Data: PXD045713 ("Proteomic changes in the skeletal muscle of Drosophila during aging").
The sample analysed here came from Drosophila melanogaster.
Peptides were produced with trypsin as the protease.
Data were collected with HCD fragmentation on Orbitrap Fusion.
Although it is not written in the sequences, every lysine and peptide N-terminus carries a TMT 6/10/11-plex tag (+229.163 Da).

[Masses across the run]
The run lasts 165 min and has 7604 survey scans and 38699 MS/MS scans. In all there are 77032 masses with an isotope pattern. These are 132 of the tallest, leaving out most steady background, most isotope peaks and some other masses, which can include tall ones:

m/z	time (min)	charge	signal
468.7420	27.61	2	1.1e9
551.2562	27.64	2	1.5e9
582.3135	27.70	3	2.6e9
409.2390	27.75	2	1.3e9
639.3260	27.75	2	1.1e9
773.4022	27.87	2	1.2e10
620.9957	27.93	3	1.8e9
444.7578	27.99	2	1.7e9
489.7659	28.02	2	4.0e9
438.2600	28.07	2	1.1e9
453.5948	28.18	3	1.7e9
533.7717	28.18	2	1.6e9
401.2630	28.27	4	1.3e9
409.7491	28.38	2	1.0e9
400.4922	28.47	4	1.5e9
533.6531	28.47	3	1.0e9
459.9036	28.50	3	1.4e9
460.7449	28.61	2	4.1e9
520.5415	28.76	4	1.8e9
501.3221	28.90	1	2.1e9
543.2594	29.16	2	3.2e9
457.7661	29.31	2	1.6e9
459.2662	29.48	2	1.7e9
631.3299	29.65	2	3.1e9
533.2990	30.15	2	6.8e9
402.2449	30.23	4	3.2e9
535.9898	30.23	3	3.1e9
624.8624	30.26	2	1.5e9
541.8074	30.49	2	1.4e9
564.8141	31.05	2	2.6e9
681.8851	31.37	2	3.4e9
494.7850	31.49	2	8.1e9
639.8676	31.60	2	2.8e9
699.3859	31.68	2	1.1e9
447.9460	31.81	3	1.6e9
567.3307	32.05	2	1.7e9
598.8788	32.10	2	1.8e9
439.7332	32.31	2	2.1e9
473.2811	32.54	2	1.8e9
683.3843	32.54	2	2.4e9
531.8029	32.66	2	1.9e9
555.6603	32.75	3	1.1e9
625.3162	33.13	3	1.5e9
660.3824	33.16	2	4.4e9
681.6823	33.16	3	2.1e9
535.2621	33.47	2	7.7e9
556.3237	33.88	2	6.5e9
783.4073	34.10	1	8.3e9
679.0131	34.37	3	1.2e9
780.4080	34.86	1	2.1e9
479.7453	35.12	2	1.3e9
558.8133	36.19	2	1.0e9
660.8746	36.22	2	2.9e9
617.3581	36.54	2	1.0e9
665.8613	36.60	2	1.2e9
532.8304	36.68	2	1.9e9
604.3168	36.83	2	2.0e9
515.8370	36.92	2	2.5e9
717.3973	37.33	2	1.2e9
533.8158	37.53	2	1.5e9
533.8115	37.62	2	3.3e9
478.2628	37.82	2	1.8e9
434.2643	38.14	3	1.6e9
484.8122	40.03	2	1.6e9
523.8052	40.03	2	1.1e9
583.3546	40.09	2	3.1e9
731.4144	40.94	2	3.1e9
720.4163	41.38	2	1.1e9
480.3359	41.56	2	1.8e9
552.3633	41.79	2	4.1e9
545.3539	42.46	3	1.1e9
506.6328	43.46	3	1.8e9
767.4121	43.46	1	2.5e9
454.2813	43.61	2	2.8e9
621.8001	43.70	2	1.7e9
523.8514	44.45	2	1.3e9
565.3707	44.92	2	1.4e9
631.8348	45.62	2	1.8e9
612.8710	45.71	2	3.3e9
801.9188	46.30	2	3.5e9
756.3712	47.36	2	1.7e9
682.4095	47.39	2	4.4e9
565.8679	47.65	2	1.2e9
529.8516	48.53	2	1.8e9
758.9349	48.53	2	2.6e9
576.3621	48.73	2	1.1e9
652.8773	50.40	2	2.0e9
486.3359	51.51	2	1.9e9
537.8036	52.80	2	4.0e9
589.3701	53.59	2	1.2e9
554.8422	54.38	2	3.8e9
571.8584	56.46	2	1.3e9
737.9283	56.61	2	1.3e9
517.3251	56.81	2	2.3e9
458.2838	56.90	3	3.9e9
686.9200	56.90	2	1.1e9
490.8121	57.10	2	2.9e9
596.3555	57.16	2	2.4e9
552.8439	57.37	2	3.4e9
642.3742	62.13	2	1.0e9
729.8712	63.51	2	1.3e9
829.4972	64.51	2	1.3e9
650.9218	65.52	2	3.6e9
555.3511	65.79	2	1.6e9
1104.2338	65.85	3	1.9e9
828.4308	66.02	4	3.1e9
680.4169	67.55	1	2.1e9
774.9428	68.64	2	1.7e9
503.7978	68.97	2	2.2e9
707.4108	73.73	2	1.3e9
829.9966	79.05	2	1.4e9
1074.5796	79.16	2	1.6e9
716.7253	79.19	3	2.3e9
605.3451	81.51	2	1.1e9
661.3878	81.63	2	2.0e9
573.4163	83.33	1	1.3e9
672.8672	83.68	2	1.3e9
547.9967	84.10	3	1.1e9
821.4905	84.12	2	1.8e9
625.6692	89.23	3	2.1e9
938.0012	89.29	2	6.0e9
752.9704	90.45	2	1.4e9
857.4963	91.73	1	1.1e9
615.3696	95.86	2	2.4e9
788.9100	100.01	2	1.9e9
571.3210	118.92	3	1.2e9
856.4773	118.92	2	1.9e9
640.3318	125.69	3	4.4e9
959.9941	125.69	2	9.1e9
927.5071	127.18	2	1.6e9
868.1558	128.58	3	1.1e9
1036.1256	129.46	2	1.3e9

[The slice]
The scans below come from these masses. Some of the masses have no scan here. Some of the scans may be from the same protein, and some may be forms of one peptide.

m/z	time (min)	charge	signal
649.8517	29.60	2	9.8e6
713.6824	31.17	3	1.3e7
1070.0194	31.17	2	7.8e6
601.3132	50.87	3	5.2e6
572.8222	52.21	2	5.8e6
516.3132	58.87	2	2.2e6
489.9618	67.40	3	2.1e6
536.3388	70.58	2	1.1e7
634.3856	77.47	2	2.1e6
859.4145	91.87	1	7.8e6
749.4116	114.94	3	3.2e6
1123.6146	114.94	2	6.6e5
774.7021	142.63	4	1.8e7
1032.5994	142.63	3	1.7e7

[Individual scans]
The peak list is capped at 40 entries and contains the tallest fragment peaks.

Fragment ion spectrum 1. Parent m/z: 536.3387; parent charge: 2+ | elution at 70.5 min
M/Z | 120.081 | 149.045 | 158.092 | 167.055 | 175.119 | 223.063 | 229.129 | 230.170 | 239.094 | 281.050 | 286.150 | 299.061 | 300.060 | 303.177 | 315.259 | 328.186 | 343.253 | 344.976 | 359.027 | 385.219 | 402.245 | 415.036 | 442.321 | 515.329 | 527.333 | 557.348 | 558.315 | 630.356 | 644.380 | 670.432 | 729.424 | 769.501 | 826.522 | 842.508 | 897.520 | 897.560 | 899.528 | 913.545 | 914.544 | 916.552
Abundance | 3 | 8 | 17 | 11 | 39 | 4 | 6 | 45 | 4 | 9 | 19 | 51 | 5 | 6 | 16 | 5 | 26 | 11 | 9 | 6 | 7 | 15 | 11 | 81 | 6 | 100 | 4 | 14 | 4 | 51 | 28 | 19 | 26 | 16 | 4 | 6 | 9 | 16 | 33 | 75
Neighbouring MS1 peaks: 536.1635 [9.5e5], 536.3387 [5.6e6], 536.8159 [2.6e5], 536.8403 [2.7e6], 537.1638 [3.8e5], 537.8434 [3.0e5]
Matched peaks: 175.119 (y1), 303.177 (y3), 402.245 (y4), 515.329 (y5), 630.356 (y6), 729.424 (y7), 343.253 (b1), 442.321 (b2), 557.348 (b3), 670.432 (b4), 769.501 (b5), 826.522 (b6), 897.560 (b7), 158.092 (y1-NH3), 229.129 (y2-NH3), 286.150 (y3-NH3), 385.219 (y4-NH3), 315.259 (a1), 527.333 (p-H2O^2+), 328.186 (VDI internal), 230.170 (tag ion)
Best candidate: LVDIVGAR (prob. 99%)
Source protein: Large ribosomal subunit protein mL37 (CG6547-RA, B3DNM7)

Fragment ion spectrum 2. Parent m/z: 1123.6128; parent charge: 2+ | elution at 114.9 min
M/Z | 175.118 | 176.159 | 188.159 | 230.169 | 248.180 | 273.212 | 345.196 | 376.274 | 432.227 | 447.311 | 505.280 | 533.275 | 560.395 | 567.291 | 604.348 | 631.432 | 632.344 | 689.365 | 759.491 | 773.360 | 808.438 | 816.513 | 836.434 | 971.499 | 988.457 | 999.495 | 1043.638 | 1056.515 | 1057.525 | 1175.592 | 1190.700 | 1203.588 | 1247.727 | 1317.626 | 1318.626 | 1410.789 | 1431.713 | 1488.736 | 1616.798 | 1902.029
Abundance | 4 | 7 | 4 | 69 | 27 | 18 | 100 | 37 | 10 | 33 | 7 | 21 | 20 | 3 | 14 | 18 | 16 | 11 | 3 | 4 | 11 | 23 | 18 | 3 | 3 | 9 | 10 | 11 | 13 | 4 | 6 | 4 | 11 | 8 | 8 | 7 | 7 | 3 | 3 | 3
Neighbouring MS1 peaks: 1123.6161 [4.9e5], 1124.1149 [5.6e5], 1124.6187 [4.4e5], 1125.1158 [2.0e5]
Matched peaks: 376.274 (y1), 447.311 (y2), 560.395 (y3), 631.432 (y4), 759.491 (y5), 816.513 (y6), 1043.638 (y9), 1190.700 (y10), 1247.727 (y11), 1410.789 (y12), 1902.029 (y17), 345.196 (b1), 432.227 (b2), 533.275 (b3), 632.344 (b4), 689.365 (b5), 836.434 (b6), 999.495 (b7), 1056.515 (b8), 1203.588 (b9), 1317.626 (b11), 505.280 (a3), 604.348 (a4), 808.438 (a6), 971.499 (a7), 1175.592 (a9), 230.169 (tag ion), 1057.525 (b8 iso1), 1318.626 (b11 iso1)
Best candidate: DSTVGFYGFGGIGQAIAK (prob. 99%)
Source protein: Glyoxylate reductase/hydroxypyruvate reductase (CG9331-RA, C6TP73)

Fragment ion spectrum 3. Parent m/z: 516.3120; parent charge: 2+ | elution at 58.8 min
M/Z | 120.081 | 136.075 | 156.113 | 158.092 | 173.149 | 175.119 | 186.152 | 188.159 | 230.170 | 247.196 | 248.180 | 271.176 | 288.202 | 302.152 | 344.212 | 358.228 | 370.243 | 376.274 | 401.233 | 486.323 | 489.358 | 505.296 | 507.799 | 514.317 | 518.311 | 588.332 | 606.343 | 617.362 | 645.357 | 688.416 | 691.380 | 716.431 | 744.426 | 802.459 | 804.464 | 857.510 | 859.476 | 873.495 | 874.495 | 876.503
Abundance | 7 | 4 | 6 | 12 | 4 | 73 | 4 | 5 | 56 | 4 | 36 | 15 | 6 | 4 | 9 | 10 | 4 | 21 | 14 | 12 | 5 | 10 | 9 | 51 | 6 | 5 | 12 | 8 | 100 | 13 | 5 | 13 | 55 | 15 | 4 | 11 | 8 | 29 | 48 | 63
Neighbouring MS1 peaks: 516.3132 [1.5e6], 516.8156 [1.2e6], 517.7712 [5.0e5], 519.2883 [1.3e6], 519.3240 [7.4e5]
Matched peaks: 175.119 (y1), 288.202 (y2), 518.311 (y4), 688.416 (y6), 344.212 (b1), 401.233 (b2), 514.317 (b3), 645.357 (b4), 744.426 (b5), 857.510 (b6), 158.092 (y1-NH3), 271.176 (y2-NH3), 370.243 (y3-NH3), 486.323 (a3), 617.362 (a4), 716.431 (a5), 507.799 (p-NH3^2+), 302.152 (GLM internal), 230.170 (tag ion)
Best candidate: NGLMVLR (prob. 90%)
Source protein: Serine/threonine-protein kinase (PKD, A0A0B4KHC3)

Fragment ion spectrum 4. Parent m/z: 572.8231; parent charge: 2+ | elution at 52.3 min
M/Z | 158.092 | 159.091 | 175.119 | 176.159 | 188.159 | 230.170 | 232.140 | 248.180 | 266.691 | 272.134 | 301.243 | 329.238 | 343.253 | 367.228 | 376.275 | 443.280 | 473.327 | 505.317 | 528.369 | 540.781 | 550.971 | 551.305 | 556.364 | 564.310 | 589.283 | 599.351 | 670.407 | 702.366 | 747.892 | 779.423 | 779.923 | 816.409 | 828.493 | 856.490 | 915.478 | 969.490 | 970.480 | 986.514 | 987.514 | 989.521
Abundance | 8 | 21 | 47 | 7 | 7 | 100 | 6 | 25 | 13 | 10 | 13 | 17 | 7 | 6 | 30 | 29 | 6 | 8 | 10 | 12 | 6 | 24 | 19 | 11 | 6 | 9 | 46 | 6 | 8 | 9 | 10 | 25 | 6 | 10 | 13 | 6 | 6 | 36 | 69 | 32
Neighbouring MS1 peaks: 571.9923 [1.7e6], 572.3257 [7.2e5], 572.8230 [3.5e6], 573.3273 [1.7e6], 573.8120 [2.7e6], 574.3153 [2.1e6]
Matched peaks: 175.119 (y1), 589.283 (y4), 816.409 (y6), 329.238 (b1), 556.364 (b3), 670.407 (b4), 856.490 (b5), 158.092 (y1-NH3), 272.134 (y2-NH3), 301.243 (a1), 528.369 (a3), 828.493 (a5), 564.310 (p-NH3^2+), 159.091 (imm W), 230.170 (tag ion)
Best candidate: VQVNWNR (prob. 75%) / another sequence or form (prob. 25%)
Source protein: Vacuolar protein sorting 13B, isoform A (Vps13B, Q9VAD3), if the peptide is right

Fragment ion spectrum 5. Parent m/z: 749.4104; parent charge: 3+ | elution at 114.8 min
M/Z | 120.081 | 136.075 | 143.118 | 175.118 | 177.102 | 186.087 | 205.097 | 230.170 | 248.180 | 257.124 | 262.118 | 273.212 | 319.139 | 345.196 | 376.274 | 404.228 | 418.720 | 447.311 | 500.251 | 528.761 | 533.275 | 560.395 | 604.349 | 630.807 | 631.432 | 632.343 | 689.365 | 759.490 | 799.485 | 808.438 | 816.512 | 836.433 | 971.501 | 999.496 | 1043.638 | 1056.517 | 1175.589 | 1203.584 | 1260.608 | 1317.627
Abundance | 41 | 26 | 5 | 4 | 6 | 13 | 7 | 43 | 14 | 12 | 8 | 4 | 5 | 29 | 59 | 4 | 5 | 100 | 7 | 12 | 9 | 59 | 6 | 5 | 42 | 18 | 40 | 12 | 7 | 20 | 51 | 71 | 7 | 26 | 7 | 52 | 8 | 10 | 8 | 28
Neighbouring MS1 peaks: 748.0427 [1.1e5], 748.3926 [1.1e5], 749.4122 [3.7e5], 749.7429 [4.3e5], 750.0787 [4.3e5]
Same neutral mass as scan 2, at another charge and at about the same time. The peaks in common include that scan's b11, y1, y2, y3, y4, y5, y6 and y9.
Matched peaks: 376.274 (y1), 447.311 (y2), 560.395 (y3), 631.432 (y4), 759.490 (y5), 816.512 (y6), 1043.638 (y9), 345.196 (b1), 533.275 (b3), 632.343 (b4), 689.365 (b5), 836.433 (b6), 999.496 (b7), 1056.517 (b8), 1203.584 (b9), 1260.608 (b10), 1317.627 (b11), 799.485 (y6-NH3), 604.349 (a4), 808.438 (a6), 971.501 (a7), 1175.589 (a9), 177.102 (GF-CO internal), 186.087 (GQ internal), 205.097 (GF internal), 257.124 (GQA internal), 262.118 (GFG internal), 319.139 (GFGG internal), 120.081 (imm F), 136.075 (imm Y), 230.170 (tag ion)
Best candidate: DSTVGFYGFGGIGQAIAK (prob. 99%)
Source protein: Glyoxylate reductase/hydroxypyruvate reductase (CG9331-RA, C6TP73)

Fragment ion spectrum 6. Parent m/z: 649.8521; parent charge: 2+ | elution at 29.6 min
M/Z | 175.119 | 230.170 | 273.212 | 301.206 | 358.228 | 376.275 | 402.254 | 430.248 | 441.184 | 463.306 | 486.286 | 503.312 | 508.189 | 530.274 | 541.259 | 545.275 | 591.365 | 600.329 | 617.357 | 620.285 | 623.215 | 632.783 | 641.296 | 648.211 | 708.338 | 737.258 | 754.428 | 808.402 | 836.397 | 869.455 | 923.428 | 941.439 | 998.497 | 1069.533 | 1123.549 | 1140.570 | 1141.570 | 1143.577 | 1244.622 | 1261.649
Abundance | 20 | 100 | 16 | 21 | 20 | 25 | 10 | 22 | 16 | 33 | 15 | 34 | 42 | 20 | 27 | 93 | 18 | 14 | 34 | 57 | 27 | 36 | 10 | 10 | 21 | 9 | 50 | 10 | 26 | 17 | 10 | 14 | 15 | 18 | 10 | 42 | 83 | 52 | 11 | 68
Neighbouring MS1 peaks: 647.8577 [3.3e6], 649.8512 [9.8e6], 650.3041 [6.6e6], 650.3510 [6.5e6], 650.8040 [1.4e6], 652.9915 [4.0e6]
Matched peaks: 376.275 (y1), 463.306 (y2), 591.365 (y3), 754.428 (y4), 869.455 (y5), 998.497 (y6), 301.206 (b1), 430.248 (b2), 545.275 (b3), 708.338 (b4), 836.397 (b5), 923.428 (b6), 273.212 (a1), 402.254 (a2), 808.402 (a5), 230.170 (tag ion)
Best candidate: AEDYQSK (prob. 99%)
Source protein: CG9273-PA (CG9273, C0MJ04)

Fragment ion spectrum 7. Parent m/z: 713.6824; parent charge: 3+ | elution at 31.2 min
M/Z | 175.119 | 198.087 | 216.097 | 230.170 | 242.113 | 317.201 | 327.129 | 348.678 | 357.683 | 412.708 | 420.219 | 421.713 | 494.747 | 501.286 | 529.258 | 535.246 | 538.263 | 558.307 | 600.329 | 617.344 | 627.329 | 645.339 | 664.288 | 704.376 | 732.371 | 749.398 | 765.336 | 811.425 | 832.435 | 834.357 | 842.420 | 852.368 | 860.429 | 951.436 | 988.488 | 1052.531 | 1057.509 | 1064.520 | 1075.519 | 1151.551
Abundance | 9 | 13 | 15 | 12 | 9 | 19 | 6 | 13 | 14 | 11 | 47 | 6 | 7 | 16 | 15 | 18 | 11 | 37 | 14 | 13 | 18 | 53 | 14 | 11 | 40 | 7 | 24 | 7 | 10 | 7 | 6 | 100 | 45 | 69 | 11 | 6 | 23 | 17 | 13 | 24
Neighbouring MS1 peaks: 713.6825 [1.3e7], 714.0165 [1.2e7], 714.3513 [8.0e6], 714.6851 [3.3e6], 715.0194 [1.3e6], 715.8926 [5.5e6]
Matched peaks: 175.119 (y1), 420.219 (y4), 535.246 (y5), 664.288 (y6), 765.336 (y7), 852.368 (y8), 951.436 (y9), 1064.520 (y10), 1151.551 (y11), 317.201 (b1), 501.286 (b3), 558.307 (b4), 645.339 (b5), 732.371 (b6), 860.429 (b7), 988.488 (b8), 1075.519 (b9), 834.357 (y8-H2O), 627.329 (b5-H2O), 842.420 (b7-H2O), 1057.509 (b9-H2O), 617.344 (a5), 704.376 (a6), 832.435 (a7), 198.087 (SQ-H2O internal), 216.097 (SQ internal), 242.113 (PSG internal), 230.170 (tag ion)
Best candidate: SPSGSSQQSLVSTEDSTGR (prob. 99%)
Source protein: Serine/threonine-protein kinase (PKD, A0A0B4KHC3)

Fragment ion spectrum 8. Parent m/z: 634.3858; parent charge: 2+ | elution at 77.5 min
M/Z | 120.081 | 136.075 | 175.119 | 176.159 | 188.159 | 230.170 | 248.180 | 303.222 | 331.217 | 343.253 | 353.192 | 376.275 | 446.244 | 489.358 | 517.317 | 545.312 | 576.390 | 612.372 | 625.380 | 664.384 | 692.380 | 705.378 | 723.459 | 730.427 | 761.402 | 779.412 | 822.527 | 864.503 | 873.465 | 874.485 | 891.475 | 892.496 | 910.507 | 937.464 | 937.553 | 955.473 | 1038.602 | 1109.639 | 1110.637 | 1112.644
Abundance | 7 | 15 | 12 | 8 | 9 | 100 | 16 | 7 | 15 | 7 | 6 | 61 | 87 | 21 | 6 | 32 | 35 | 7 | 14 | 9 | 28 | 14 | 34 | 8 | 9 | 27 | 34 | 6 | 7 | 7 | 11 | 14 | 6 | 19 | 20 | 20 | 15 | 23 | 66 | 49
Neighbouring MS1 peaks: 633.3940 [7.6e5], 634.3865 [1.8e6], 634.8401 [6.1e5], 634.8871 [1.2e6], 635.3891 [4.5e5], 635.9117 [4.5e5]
Matched peaks: 376.275 (y1), 489.358 (y2), 576.390 (y3), 723.459 (y4), 822.527 (y5), 937.553 (y6), 331.217 (b1), 446.244 (b2), 545.312 (b3), 692.380 (b4), 779.412 (b5), 892.496 (b6), 761.402 (b5-H2O), 874.485 (b6-H2O), 303.222 (a1), 517.317 (a3), 664.384 (a4), 864.503 (a6), 625.380 (p-H2O^2+), 120.081 (imm F), 230.170 (tag ion)
Best candidate: TDVFSLK (prob. 99%)
Source protein: dolichol kinase (CG8311-RA, B5RIH4)

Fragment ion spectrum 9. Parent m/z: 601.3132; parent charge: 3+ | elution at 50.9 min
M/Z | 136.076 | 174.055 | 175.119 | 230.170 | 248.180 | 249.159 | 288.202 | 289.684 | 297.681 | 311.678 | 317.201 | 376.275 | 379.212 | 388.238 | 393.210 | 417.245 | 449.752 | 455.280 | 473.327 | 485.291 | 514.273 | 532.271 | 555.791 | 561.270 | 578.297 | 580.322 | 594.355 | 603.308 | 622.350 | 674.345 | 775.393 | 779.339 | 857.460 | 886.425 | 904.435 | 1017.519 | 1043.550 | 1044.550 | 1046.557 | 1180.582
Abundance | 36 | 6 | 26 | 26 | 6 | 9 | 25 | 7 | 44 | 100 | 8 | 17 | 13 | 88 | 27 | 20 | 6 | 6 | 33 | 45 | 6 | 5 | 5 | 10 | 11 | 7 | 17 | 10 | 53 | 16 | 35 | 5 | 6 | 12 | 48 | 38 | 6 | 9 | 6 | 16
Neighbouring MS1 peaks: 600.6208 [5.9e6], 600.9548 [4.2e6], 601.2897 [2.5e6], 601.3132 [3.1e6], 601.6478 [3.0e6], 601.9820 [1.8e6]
Matched peaks: 175.119 (y1), 288.202 (y2), 417.245 (y3), 532.271 (y4), 603.308 (y5), 674.345 (y6), 775.393 (y7), 904.435 (y8), 1017.519 (y9), 1180.582 (y10), 317.201 (b1), 388.238 (b2), 485.291 (b3), 622.350 (b4), 311.678 (b4^2+), 393.210 (b5^2+), 449.752 (b6^2+), 514.273 (b7^2+), 886.425 (y8-H2O), 555.791 (b8-H2O^2+), 594.355 (a4), 136.076 (imm Y), 230.170 (tag ion)
Best candidate: SAPHYIETAADEIR (prob. 99%)
Source protein: non-specific serine/threonine protein kinase (Srpk79D, M9NGC6)

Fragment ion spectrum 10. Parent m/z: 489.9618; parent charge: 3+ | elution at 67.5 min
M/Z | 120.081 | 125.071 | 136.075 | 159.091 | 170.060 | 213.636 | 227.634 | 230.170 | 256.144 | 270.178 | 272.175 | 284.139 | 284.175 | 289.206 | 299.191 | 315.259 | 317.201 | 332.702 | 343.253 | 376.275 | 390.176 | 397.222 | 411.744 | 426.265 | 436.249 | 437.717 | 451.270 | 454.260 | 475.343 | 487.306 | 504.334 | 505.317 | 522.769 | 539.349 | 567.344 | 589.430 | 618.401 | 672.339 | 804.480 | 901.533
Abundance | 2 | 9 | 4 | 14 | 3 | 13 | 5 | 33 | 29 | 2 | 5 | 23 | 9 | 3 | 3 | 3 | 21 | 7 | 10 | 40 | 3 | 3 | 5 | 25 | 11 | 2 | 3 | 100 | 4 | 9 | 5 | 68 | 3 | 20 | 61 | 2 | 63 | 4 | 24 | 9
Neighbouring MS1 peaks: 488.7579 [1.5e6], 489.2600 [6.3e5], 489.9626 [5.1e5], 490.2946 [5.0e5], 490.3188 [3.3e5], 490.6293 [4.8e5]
Matched peaks: 376.275 (y1), 505.317 (y2), 618.401 (y3), 804.480 (y4), 901.533 (y5), 451.270 (y5^2+), 317.201 (b1), 454.260 (b2), 227.634 (b2^2+), 567.344 (b3), 284.175 (b3^2+), 332.702 (b4^2+), 487.306 (y2-H2O), 436.249 (b2-H2O), 289.206 (a1), 426.265 (a2), 539.349 (a3), 256.144 (PW-CO internal), 284.139 (PW internal), 397.222 (LPW internal), 159.091 (imm W), 230.170 (tag ion)
Best candidate: SHLPWIEK (prob. 99%)
Source protein: Replication factor C subunit 2 (RfC4, P53034)

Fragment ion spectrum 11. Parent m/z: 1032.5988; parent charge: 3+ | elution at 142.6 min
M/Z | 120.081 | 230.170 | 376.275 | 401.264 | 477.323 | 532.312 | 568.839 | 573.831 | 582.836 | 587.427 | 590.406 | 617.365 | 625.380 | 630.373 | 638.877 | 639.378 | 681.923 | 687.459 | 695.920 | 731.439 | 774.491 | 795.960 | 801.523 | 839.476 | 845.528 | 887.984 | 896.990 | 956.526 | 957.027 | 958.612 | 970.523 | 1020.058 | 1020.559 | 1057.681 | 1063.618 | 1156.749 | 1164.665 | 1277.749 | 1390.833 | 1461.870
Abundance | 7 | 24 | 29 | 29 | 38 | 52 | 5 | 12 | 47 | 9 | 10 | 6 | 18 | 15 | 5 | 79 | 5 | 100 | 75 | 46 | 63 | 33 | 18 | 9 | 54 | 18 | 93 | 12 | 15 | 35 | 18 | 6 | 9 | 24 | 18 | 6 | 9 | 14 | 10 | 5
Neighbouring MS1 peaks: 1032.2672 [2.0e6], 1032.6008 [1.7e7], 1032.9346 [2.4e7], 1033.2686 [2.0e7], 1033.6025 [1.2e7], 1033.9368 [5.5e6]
Matched peaks: 376.275 (y1), 477.323 (y2), 590.406 (y3), 687.459 (y4), 774.491 (y5), 845.528 (y6), 958.612 (y7), 1057.681 (y8), 1156.749 (y9), 587.427 (b1), 801.523 (b3), 401.264 (b3^2+), 1063.618 (b5), 532.312 (b5^2+), 1164.665 (b6), 582.836 (b6^2+), 1277.749 (b7), 639.378 (b7^2+), 1390.833 (b8), 695.920 (b8^2+), 1461.870 (b9), 731.439 (b9^2+), 795.960 (b10^2+), 839.476 (b11^2+), 896.990 (b12^2+), 970.523 (b13^2+), 1020.058 (b14^2+), 573.831 (b6-H2O^2+), 630.373 (b7-H2O^2+), 887.984 (b12-H2O^2+), 120.081 (imm F), 230.170 (tag ion), 1020.559 (b14^2+ iso1)
Best candidate: KVDFDTLLAESDFVVIASPLTK (prob. 99%)
Source protein: Glyoxylate reductase/hydroxypyruvate reductase (CG9331-RA, C6TP73)

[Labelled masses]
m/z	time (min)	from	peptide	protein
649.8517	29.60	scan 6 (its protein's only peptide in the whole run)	AEDYQSK	CG9273-PA (C0MJ04) (rests on one peptide)
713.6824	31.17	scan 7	SPSGSSQQSLVSTEDSTGR	PKD
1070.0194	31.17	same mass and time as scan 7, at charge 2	SPSGSSQQSLVSTEDSTGR	PKD
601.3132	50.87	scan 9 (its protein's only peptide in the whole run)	SAPHYIETAADEIR	Srpk79D (rests on one peptide)
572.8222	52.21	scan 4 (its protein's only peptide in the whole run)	VQVNWNR (uncertain)	Vps13B, if the peptide is right (rests on one peptide)
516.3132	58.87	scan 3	NGLMVLR	PKD
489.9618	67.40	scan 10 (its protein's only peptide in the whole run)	SHLPWIEK	RfC4 (rests on one peptide)
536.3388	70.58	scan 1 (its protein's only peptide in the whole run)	LVDIVGAR	Large ribosomal subunit protein mL37 (B3DNM7) (rests on one peptide)
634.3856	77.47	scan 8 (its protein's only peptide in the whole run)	TDVFSLK	dolichol kinase (B5RIH4) (rests on one peptide)
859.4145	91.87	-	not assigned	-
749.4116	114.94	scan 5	DSTVGFYGFGGIGQAIAK	Glyoxylate reductase/hydroxypyruvate reductase (C6TP73)
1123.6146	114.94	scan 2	DSTVGFYGFGGIGQAIAK	Glyoxylate reductase/hydroxypyruvate reductase (C6TP73)
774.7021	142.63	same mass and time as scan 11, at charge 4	KVDFDTLLAESDFVVIASPLTK	Glyoxylate reductase/hydroxypyruvate reductase (C6TP73)
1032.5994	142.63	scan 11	KVDFDTLLAESDFVVIASPLTK	Glyoxylate reductase/hydroxypyruvate reductase (C6TP73)

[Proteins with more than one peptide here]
- Scans 2, 5 and 11: 2 peptides of Glyoxylate reductase/hydroxypyruvate reductase (CG9331-RA, C6TP73). These scans cover residues 196-213 and 243-264 of its 371 residues.
- Scans 3 and 7: 2 peptides of Serine/threonine-protein kinase (PKD, A0A0B4KHC3). These scans cover residues 173-191 and 214-220 of its 906 residues.